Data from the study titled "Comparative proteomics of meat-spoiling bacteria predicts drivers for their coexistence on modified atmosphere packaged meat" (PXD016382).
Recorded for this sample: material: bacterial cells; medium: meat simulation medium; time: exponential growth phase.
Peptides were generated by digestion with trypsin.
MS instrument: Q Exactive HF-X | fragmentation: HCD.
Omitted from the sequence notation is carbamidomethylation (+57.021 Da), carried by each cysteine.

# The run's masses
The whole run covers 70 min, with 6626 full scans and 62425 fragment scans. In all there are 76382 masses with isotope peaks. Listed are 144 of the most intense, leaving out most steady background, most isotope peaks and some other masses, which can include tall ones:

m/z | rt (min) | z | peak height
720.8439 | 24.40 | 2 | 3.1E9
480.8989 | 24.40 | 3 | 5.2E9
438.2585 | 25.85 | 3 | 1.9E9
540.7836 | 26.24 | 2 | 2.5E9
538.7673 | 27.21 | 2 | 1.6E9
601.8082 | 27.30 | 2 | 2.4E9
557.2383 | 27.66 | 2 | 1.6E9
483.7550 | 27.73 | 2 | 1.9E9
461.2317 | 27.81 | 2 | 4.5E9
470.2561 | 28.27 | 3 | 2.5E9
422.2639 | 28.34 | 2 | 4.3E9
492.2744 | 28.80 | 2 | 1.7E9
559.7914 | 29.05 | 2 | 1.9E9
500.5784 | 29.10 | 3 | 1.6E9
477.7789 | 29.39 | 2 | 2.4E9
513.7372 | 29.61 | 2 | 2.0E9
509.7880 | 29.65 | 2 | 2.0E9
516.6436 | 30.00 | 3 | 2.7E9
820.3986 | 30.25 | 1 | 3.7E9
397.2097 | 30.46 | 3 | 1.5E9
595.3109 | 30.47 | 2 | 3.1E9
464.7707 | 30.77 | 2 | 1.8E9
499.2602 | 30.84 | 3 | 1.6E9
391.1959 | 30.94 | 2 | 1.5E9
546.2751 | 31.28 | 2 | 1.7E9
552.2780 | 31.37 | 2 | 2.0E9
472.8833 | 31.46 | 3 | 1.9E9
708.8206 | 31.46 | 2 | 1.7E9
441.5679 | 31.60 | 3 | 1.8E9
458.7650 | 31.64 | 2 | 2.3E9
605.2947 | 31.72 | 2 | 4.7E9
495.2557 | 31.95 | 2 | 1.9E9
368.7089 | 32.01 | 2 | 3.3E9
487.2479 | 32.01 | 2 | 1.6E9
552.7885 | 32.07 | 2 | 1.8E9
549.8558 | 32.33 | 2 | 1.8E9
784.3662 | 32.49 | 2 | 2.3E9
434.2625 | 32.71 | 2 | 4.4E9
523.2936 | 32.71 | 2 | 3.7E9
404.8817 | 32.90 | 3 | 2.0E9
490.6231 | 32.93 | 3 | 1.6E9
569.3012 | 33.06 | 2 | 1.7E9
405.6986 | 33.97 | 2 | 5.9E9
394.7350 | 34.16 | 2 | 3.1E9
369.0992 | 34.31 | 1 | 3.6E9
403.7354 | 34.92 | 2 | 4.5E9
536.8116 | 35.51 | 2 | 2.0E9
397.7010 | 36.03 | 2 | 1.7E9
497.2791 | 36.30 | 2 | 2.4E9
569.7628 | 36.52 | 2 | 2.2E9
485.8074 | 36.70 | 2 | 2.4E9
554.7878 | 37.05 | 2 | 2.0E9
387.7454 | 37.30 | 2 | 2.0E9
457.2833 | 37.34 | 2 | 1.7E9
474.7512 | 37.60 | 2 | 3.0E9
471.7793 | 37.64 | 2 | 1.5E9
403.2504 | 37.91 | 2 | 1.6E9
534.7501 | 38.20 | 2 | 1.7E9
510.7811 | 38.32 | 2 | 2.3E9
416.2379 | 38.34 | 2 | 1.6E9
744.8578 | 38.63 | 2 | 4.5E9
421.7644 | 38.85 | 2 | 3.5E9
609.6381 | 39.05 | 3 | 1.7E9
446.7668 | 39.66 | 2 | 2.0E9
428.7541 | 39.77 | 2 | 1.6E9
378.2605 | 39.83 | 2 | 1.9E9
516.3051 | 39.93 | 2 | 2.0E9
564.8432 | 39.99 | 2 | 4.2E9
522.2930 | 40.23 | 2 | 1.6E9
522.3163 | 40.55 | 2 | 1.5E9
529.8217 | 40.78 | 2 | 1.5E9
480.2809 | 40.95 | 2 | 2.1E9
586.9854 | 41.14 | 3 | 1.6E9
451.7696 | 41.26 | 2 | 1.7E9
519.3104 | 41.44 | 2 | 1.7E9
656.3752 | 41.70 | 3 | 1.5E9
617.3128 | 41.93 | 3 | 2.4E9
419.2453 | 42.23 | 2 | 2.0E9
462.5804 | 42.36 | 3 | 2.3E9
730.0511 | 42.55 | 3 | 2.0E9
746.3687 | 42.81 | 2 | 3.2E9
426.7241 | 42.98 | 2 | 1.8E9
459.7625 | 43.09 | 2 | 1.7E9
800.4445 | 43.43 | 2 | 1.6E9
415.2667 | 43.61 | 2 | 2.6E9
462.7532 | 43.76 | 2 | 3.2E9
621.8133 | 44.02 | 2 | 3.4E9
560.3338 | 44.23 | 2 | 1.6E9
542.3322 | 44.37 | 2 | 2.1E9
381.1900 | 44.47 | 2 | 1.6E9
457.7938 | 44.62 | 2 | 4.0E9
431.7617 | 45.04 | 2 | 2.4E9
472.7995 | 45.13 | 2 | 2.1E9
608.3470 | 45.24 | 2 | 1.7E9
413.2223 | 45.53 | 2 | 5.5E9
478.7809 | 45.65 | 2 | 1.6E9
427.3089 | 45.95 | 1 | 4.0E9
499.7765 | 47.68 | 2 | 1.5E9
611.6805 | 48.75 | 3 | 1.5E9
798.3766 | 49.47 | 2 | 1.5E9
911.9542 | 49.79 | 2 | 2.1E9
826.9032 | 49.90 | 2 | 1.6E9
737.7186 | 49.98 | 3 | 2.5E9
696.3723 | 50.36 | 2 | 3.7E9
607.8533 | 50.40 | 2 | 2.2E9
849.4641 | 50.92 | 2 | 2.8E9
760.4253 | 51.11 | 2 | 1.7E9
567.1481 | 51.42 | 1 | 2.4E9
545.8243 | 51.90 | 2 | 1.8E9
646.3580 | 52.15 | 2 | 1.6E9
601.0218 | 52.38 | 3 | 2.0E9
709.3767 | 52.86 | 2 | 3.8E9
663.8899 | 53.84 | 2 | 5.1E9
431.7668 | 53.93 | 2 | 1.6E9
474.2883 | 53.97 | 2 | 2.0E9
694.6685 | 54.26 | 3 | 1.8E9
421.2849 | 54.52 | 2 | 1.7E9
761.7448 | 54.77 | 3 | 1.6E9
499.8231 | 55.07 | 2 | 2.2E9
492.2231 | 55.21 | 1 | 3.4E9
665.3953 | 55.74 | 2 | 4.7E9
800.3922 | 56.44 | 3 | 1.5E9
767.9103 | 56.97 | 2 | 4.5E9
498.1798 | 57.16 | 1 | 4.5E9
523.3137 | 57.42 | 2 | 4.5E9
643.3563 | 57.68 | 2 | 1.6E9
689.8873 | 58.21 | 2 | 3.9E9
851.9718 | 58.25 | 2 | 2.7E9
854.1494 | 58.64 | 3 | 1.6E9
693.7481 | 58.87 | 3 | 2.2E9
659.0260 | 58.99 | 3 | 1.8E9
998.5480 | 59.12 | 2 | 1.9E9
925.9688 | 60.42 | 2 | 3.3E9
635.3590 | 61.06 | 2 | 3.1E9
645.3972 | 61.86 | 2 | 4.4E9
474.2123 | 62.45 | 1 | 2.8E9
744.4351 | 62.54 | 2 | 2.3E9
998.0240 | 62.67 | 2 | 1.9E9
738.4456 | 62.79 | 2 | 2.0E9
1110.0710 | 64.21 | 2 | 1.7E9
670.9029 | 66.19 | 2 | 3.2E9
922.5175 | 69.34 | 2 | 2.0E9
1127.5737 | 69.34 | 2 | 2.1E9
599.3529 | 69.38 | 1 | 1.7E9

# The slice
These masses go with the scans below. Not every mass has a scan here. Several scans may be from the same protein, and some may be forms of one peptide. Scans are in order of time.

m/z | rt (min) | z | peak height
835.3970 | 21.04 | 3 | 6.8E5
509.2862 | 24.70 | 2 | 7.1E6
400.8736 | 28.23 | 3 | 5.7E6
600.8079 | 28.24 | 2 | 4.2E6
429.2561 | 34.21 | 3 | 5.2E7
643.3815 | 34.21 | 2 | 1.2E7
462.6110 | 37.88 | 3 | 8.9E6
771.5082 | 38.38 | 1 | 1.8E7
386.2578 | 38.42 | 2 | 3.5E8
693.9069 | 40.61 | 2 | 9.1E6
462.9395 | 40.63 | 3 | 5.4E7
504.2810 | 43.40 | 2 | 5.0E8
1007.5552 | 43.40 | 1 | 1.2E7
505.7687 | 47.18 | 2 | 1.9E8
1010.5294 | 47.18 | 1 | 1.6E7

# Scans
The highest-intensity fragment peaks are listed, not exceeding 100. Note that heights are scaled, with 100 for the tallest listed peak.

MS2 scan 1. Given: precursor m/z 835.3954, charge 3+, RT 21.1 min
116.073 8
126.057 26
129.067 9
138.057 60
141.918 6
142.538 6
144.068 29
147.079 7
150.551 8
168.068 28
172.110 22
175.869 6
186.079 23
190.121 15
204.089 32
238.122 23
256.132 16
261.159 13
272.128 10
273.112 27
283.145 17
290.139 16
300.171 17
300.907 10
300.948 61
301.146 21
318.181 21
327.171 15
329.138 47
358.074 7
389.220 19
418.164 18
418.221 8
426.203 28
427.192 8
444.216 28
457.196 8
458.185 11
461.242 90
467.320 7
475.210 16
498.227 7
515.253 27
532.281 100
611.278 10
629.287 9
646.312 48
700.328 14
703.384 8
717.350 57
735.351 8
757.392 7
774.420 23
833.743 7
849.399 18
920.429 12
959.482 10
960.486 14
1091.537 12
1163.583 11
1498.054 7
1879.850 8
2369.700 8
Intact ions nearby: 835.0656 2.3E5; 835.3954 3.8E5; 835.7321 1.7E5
Annotation: -
Suggested sequence: no confident match

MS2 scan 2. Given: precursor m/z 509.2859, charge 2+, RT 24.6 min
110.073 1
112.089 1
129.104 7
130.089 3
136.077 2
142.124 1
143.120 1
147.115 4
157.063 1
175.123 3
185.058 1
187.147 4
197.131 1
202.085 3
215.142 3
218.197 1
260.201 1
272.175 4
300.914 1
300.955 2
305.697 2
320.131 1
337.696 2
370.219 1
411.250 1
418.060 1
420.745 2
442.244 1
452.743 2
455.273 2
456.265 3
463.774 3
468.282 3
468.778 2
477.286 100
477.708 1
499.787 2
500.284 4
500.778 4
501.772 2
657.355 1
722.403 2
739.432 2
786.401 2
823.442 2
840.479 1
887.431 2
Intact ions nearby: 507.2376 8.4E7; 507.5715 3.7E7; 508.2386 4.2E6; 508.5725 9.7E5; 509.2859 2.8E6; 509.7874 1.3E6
Annotation: -
Suggested sequence: not identified

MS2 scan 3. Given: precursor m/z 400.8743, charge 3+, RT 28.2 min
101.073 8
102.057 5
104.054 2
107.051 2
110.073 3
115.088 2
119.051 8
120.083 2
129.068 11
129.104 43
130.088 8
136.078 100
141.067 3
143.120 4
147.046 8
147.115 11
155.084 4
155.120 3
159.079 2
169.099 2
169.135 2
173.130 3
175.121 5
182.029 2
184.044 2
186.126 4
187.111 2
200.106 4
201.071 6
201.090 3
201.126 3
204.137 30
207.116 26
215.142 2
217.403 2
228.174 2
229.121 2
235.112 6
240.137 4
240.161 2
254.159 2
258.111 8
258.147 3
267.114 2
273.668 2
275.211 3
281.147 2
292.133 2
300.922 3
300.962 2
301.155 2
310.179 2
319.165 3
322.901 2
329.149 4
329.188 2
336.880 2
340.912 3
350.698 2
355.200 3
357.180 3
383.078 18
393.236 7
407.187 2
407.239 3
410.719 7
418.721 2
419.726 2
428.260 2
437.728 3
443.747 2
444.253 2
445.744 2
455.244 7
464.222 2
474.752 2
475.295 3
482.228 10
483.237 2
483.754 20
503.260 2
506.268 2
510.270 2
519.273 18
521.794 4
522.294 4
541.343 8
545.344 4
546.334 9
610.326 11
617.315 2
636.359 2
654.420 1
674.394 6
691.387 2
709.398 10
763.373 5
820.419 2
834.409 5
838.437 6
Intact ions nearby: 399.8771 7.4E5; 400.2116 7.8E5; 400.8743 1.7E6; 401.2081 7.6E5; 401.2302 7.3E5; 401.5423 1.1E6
Annotation: AG-CO internal = 101.073, imm(E) = 102.057, AG internal = 129.068, y1-H2O = 129.104, y1-NH3 = 130.088, imm(Y) = 136.078, y1 = 147.115, y2-H2O = 186.126, y2-NH3 = 187.111, AGA internal = 200.106, AE internal = 201.090, EV-CO internal = 201.126, y2 = 204.137, a2 = 207.116, VK internal = 228.174, EV internal = 229.121, b2 = 235.112, GAE internal = 258.111, b3 = 292.133, y3-H2O = 301.155, y3 = 319.165, AGAE internal = 329.149, y6 2+ = 355.200, GAEV internal = 357.180, y7-H2O 2+ = 410.719, y7 2+ = 419.726, y8 2+ = 455.244, y4-H2O = 464.222, y9-H2O 2+ = 474.752, y4 = 482.228, y9 2+ = 483.754, VKYD internal = 506.268, y10-H2O 2+ = 510.270, y10 2+ = 519.273, y5 = 610.326, y6-H2O = 691.387, y6 = 709.398, y7 = 838.437
Suggested sequence: YAGAEVKYDGK
Match probability: 99%
From: Co-chaperonin GroES (groES, A0AAW9JQ77)

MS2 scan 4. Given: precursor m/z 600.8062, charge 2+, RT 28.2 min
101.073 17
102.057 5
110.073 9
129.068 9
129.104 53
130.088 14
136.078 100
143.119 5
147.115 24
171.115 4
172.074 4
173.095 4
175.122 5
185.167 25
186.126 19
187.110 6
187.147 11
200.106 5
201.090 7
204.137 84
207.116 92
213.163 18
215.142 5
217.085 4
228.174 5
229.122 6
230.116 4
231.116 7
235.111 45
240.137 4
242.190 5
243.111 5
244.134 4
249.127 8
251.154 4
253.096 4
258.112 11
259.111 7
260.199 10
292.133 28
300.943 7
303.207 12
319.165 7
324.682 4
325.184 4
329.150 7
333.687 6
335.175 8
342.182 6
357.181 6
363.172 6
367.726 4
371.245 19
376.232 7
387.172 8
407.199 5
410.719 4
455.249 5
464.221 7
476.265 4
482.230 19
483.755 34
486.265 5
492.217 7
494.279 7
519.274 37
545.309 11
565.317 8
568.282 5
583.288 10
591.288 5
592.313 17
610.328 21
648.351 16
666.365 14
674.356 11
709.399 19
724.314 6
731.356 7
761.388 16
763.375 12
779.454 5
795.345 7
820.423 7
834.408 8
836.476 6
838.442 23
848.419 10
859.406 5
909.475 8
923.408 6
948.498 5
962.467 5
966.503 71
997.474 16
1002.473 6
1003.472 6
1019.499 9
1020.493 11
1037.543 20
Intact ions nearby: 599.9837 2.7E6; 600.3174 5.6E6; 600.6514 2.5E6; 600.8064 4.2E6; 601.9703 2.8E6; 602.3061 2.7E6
The same neutral mass as scan 3, at another charge and at about the same time. Shared peaks include scan 3's y2, y3, y4, y5, y6, y7, y9 2+ and y10 2+.
Annotation: AG-CO internal = 101.073, imm(E) = 102.057, AG internal = 129.068, y1-H2O = 129.104, y1-NH3 = 130.088, imm(Y) = 136.078, y1 = 147.115, AE-CO internal = 173.095, y2-H2O = 186.126, y2-NH3 = 187.110, AGA internal = 200.106, AE internal = 201.090, y2 = 204.137, a2 = 207.116, VK internal = 228.174, EV internal = 229.122, b2 = 235.111, GAE internal = 258.112, b3 = 292.133, y3 = 319.165, AGAE internal = 329.150, a4 = 335.175, GAEV internal = 357.181, b4 = 363.172, KYD internal = 407.199, y7-H2O 2+ = 410.719, y4-H2O = 464.221, y4 = 482.230, y9 2+ = 483.755, b5 = 492.217, y10 2+ = 519.274, b6 = 591.288, y5-H2O = 592.313, y5 = 610.328, y6 = 709.399, y7 = 838.442, y8 = 909.475, y9-H2O = 948.498, y9 = 966.503, b9 = 997.474, y10 = 1037.543
Suggested sequence: YAGAEVKYDGK
Match probability: 99%
From: Co-chaperonin GroES (groES, A0AAW9JQ77)
Further peaks fit a co-eluting peptide: KDHLATIGNSSENQVGK [z=3] - b2 = 244.134, y3 = 303.207, b4 = 494.279, y5 = 545.309, b5 = 565.317, b6 = 666.365, y6 = 674.356, y7 = 761.388, b7 = 779.454, b8 = 836.476, y8 = 848.419, y9 = 962.467

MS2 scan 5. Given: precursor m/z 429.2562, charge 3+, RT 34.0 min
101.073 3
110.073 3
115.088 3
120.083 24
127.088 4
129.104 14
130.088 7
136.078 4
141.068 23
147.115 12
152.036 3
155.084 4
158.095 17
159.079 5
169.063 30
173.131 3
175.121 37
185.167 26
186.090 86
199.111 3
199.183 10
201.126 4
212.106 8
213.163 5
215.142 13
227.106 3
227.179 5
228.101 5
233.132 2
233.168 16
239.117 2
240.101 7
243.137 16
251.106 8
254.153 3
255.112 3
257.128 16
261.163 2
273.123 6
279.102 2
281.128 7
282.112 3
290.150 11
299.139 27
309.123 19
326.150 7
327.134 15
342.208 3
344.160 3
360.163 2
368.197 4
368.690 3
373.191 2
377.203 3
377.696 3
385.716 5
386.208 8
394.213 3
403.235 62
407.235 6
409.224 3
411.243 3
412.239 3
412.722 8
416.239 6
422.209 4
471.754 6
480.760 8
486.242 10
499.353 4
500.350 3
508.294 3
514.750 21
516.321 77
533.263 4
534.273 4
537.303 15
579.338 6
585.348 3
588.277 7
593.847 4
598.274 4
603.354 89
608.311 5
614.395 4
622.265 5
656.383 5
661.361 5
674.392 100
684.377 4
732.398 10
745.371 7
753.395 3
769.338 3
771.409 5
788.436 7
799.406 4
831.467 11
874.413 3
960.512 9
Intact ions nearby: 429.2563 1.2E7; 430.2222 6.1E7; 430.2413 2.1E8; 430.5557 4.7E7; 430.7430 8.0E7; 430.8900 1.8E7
Annotation: imm(Q) = 101.073, y1-H2O = 129.104, y1-NH3 = 130.088, y1 = 147.115, a2 = 185.167, b2 = 213.163, y3-H2O = 386.208, y7-H2O 2+ = 407.235, y7 2+ = 416.239, y8-H2O 2+ = 471.754, y8 2+ = 480.760, y4 = 533.263, y9 2+ = 537.303, y10 2+ = 593.847, y5 = 661.361, y6 = 732.398, y7 = 831.467, y8 = 960.512
Suggested sequence: VIIEVAKEQEK
Match probability: 90%
From: Co-chaperonin GroES (groES, A0AAW9JQ77)
Further peaks fit a co-eluting peptide: ANASILDR [z=2] - y1 = 175.121, b2 = 186.090, b3 = 257.128, y2 = 290.150, b4 = 344.160, y3 = 403.235, y4 = 516.321, y5 = 603.354, y6 = 674.392, y7 = 788.436

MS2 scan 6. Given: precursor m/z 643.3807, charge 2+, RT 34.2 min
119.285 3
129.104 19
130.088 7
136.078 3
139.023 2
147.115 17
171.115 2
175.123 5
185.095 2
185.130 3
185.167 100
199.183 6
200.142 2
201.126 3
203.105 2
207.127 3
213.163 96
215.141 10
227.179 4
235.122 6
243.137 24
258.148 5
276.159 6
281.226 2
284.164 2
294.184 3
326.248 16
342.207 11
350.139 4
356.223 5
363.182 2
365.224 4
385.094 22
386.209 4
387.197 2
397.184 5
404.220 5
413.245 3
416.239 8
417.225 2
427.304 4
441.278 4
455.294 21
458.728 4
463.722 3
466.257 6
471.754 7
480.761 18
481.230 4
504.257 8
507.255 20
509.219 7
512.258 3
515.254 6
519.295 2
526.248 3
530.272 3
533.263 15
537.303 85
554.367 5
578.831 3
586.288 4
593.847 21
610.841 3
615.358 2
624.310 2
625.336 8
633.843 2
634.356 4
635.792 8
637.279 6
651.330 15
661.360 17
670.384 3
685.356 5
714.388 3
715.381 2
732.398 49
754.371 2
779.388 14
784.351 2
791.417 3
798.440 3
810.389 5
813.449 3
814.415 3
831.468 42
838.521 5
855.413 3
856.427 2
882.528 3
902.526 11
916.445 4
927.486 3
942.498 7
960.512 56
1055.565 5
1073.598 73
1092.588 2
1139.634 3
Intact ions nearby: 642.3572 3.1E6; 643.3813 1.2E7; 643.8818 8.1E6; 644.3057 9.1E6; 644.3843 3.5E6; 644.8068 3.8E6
The same neutral mass as scan 5, at another charge and at about the same time. Recurring here: scan 5's y5, y6, y7, y7 2+, y8, y8 2+, y9 2+ and y10 2+.
Annotation: y1-H2O = 129.104, y1-NH3 = 130.088, y1 = 147.115, VA internal = 171.115, a2 = 185.167, II-CO internal = 199.183, AK internal = 200.142, b2 = 213.163, IE-CO internal = 215.141, II internal = 227.179, IE internal = 243.137, y2-H2O = 258.148, y2 = 276.159, b3 = 326.248, IEV internal = 342.207, IIE internal = 356.223, y3-H2O = 386.209, y3-NH3 = 387.197, y3 = 404.220, IEVA internal = 413.245, y7 2+ = 416.239, b4 = 455.294, y8-H2O 2+ = 471.754, y8 2+ = 480.761, y4-H2O = 515.254, y4 = 533.263, y9 2+ = 537.303, b5 = 554.367, y10 2+ = 593.847, y5 = 661.360, y6-H2O = 714.388, y6 = 732.398, y7-H2O = 813.449, y7 = 831.468, y8-H2O = 942.498, y8 = 960.512, y9 = 1073.598
Suggested sequence: VIIEVAKEQEK
Match probability: 99%
From: Co-chaperonin GroES (groES, A0AAW9JQ77)

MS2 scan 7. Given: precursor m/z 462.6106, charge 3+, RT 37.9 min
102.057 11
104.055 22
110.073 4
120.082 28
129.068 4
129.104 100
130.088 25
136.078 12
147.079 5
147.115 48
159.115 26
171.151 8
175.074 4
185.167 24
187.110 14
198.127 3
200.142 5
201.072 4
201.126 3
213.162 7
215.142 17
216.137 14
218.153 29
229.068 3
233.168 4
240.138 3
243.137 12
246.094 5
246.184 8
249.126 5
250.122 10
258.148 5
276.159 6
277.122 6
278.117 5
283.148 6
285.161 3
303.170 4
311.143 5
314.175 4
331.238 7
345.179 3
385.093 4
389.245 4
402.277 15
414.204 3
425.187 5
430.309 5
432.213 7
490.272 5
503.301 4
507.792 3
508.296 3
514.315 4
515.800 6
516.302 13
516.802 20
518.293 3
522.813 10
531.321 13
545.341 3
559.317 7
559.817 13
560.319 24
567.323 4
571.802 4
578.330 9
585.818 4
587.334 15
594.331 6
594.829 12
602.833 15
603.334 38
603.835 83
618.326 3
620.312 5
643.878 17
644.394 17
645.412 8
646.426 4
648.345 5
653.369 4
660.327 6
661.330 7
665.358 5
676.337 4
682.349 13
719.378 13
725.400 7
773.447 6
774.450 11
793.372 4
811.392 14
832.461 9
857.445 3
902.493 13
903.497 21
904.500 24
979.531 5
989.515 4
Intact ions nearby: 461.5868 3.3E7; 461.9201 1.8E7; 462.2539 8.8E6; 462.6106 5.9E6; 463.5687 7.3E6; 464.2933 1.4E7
Annotation: imm(E) = 102.057, y1-H2O = 129.104, y1-NH3 = 130.088, y1 = 147.115, y3 2+ = 159.115, a2 = 185.167, b2 = 213.162, y2 = 246.184, y4 = 430.309, y10 2+ = 522.813, y5 = 545.341, y11-H2O 2+ = 578.330, y11 2+ = 587.334, y12 2+ = 643.878, b7-NH3 = 725.400
Suggested sequence: VLENGTKVDIAVK
Match probability: 99%
From: Co-chaperonin GroES (groES, A0AAW9JQ77)
Further peaks fit a co-eluting peptide: MNYFITDKNNK [z=3] - b2 = 246.094, y4 = 503.301, y5 = 618.326, y6 = 719.378, y7 = 832.461, y8 = 979.531

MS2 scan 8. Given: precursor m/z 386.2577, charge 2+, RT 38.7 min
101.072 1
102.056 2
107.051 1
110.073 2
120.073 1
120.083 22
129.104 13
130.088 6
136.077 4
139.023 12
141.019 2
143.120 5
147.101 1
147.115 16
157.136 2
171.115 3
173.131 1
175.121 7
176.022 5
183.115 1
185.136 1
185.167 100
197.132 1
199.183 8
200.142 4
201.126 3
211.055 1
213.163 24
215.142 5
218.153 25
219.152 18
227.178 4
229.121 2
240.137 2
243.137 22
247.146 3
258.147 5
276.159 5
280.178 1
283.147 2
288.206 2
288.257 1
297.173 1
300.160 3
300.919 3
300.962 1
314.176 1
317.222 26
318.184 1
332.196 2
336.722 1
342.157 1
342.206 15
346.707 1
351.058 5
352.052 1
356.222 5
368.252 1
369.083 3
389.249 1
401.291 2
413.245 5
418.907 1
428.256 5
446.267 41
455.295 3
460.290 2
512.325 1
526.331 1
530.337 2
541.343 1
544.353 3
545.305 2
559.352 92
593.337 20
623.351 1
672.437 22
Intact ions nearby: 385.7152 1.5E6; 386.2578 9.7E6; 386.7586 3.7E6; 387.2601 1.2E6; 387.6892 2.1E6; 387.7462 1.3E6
Against scan 5, the neutral mass is about 514.25 Da lighter. Recurring here: scan 5's b2 and y1. Shifted by that mass, divided by the ion's charge: that scan's y6 to 218.153 (y2 here), y7 to 317.222 (y3 here), y8 to 446.267 (y4 here), y9 2+ to 280.178 (y5 2+ here), y10 2+ to 336.722 (y6 2+ here).
Annotation: imm(E) = 102.056, y1-H2O = 129.104, y1-NH3 = 130.088, VA-CO internal = 143.120, y1 = 147.115, VA internal = 171.115, a2 = 185.167, II-CO internal = 199.183, y2-H2O = 200.142, y2-NH3 = 201.126, b2 = 213.163, IE-CO internal = 215.142, y2 = 218.153, II internal = 227.178, EV internal = 229.121, IE internal = 243.137, y5 2+ = 280.178, EVA internal = 300.160, y3 = 317.222, y6 2+ = 336.722, IEV internal = 342.206, IIE internal = 356.222, IEVA internal = 413.245, y4-H2O = 428.256, y4 = 446.267, b4 = 455.295, y5-H2O = 541.343, y5 = 559.352, y6 = 672.437
Suggested sequence: VIIEVAK
Match probability: 99%
From: Co-chaperonin GroES (groES, A0AAW9JQ77)

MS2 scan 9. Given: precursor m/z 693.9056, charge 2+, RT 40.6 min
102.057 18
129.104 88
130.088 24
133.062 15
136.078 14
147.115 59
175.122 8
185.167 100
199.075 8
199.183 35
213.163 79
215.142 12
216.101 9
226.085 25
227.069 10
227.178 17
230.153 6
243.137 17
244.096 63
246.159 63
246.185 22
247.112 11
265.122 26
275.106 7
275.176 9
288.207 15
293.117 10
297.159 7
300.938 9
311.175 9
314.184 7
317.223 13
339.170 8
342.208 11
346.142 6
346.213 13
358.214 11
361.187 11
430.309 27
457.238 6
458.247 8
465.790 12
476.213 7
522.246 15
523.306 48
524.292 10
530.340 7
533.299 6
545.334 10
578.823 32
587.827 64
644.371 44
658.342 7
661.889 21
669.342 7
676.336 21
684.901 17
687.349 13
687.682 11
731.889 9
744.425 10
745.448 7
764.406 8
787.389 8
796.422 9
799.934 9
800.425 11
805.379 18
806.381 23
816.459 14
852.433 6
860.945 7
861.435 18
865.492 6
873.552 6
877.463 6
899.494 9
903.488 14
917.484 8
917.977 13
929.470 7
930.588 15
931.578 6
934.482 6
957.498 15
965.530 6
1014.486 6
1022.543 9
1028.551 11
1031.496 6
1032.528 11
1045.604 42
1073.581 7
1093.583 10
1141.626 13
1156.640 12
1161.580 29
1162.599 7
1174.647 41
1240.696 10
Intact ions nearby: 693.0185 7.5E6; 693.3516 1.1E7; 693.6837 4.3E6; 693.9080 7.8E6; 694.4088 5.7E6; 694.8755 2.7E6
Relative to scan 7, the neutral mass is about 0.99 Da heavier. Shared peaks include scan 7's b2, y1, y2, y4 and y5. Moved by the same mass, divided by the ion's charge: that scan's y10 2+ to 523.306, y11 2+ to 587.827, y12 2+ to 644.371.
Annotation: imm(E) = 102.057, y1-H2O = 129.104, y1-NH3 = 130.088, y1 = 147.115, a2 = 185.167, b2 = 213.163, LE-CO internal = 215.142, TK internal = 230.153, LE internal = 243.137, y2 = 246.185, y3 = 317.223, b3 = 342.208, y4 = 430.309, b4 = 457.238, y9 2+ = 465.790, y10 2+ = 523.306, y5 = 545.334, y11-H2O 2+ = 578.823, y11 2+ = 587.827, y12 2+ = 644.371, parent-H2O 2+ = 684.901, y8 = 873.552, b9 = 957.498, y10 = 1045.604, b11 = 1141.626, y11-H2O = 1156.640, y11 = 1174.647, b12 = 1240.696
Suggested sequence: VLEN(deam)GTKVDIAVK
Match probability: 99%
From: Co-chaperonin GroES (groES, A0AAW9JQ77)

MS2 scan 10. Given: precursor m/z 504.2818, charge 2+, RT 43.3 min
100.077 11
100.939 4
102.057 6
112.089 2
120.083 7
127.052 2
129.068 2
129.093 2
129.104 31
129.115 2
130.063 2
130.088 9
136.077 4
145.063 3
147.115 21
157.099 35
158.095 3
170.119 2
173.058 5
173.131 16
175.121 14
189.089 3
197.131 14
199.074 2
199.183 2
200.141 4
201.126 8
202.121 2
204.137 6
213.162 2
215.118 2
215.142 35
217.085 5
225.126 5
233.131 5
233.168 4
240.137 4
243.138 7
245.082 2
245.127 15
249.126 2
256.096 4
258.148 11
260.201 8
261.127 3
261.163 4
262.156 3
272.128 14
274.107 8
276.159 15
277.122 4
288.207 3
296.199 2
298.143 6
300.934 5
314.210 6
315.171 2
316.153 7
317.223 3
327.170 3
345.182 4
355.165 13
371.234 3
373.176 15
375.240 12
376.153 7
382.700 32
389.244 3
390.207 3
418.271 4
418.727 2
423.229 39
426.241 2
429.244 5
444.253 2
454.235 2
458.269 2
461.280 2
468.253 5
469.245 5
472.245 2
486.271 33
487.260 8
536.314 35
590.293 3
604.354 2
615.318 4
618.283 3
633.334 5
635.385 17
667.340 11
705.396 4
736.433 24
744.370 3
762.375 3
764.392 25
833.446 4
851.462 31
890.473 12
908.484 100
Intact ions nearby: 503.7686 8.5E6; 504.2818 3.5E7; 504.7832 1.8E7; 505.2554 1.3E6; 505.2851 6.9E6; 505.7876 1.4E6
Annotation: imm(E) = 102.057, imm(F) = 120.083, a2 = 129.104, y1-NH3 = 130.088, GD-CO internal = 145.063, y1 = 147.115, b2 = 157.099, GD internal = 173.058, TV-CO internal = 173.131, DT-CO internal = 189.089, DT-H2O internal = 199.074, TV internal = 201.126, VL internal = 213.162, DT internal = 217.085, LF-CO internal = 233.168, FE-CO internal = 249.126, GDT-H2O internal = 256.096, y2-H2O = 258.148, LF internal = 261.163, b3 = 272.128, GDT internal = 274.107, y2 = 276.159, FE internal = 277.122, TVL-H2O internal = 296.199, DTV-H2O internal = 298.143, TVL internal = 314.210, DTV internal = 316.153, a4 = 345.182, b4-H2O = 355.165, b4 = 373.176, LFE internal = 390.207, y3 = 423.229, a5 = 444.253, b5-H2O = 454.235, TVLF internal = 461.280, b5 = 472.245, y4 = 536.314, y5 = 635.385, y6 = 736.433, y7-H2O = 833.446, y7 = 851.462, y8-H2O = 890.473, y8 = 908.484
Suggested sequence: VGDTVLFEK
Match probability: 99%
From: Co-chaperonin GroES (groES, A0AAW9JQ77)

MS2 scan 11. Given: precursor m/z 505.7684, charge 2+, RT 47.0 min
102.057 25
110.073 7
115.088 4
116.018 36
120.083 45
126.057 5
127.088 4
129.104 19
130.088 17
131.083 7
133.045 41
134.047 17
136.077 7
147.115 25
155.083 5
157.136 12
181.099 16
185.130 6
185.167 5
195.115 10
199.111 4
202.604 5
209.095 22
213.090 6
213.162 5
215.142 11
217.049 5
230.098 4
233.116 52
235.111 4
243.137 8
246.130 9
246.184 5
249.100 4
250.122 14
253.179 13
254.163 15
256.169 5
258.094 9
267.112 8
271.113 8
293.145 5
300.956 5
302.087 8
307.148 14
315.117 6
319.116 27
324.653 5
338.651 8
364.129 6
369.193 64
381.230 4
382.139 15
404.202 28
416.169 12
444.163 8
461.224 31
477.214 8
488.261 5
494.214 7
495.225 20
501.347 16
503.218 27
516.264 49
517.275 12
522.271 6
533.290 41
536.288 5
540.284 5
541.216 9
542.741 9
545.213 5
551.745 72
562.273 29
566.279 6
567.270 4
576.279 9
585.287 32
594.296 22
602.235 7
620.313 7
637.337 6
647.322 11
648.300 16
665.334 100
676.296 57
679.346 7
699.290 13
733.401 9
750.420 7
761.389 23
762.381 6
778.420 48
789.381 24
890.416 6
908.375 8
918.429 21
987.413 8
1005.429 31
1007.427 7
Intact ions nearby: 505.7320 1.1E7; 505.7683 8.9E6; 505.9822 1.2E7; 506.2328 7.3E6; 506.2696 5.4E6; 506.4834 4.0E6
Annotation: a1 = 102.057, imm(H) = 110.073, y1 = 134.047, y2 = 233.116, b2-H2O = 249.100, b2 = 267.112, b3-H2O = 364.129, b3 = 382.139, b4-H2O = 477.214, b4 = 495.225, b5 = 594.296, a6 = 637.337, b6-H2O = 647.322, b6 = 665.334, a7 = 750.420, b7 = 778.420
Suggested sequence: EHDLVAIVD
Match probability: 99%
From: Co-chaperonin GroES (groES, A0AAW9JQ77)

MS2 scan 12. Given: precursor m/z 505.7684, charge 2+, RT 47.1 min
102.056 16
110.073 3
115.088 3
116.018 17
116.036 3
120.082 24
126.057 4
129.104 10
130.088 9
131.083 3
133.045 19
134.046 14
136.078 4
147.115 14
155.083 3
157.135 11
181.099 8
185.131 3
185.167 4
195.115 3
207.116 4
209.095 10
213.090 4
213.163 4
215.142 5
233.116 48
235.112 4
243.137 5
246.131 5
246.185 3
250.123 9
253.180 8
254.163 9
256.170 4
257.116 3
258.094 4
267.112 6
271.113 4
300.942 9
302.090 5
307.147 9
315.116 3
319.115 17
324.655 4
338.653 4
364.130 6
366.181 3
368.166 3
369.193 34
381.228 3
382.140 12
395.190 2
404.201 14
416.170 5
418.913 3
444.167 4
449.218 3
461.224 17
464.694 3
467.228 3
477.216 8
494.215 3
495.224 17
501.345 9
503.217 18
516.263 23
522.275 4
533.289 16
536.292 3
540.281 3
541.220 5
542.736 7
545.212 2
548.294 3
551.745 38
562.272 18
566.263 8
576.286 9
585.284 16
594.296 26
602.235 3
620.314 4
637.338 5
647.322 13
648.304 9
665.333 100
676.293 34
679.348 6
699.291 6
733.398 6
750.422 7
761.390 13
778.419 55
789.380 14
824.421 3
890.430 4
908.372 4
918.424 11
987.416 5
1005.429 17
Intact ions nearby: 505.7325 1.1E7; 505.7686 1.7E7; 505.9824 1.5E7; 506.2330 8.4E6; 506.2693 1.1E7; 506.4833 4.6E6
The same precursor as scan 11 and at about the same time. The peaks in common include scan 11's b2, b3, b4, b5, b6, b7, y1 and y2.
Annotation: a1 = 102.056, imm(H) = 110.073, y1-H2O = 116.036, y1 = 134.046, y2 = 233.116, b2 = 267.112, b3-H2O = 364.130, HDL internal = 366.181, b3 = 382.140, a4 = 467.228, b4-H2O = 477.216, b4 = 495.224, b5-H2O = 576.286, b5 = 594.296, a6 = 637.338, b6-H2O = 647.322, b6 = 665.333, a7 = 750.422, b7 = 778.419
Suggested sequence: EHDLVAIVD
Match probability: 99%
From: Co-chaperonin GroES (groES, A0AAW9JQ77)

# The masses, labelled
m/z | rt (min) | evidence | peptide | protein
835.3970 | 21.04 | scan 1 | unassigned | -
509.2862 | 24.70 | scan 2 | unassigned | -
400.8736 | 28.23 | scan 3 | YAGAEVKYDGK | groES
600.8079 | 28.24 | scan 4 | YAGAEVKYDGK | groES
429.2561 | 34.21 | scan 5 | VIIEVAKEQEK | groES
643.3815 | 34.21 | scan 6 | VIIEVAKEQEK | groES
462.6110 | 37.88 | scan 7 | VLENGTKVDIAVK | groES
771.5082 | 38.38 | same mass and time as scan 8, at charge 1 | VIIEVAK | groES
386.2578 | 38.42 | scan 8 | VIIEVAK | groES
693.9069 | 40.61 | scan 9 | VLEN(deam)GTKVDIAVK | groES
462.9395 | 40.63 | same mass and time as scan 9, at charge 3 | VLEN(deam)GTKVDIAVK | groES
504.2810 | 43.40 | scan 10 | VGDTVLFEK | groES
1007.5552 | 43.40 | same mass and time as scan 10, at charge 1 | VGDTVLFEK | groES
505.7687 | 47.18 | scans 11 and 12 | EHDLVAIVD | groES
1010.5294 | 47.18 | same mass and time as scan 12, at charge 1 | EHDLVAIVD | groES

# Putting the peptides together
- Scans 3, 4, 5, 6, 7, 8, 9, 10, 11 and 12: 6 peptides of Co-chaperonin GroES (groES, A0AAW9JQ77). These scans cover residues 9-19, 47-79 and 86-94 of its 94 residues.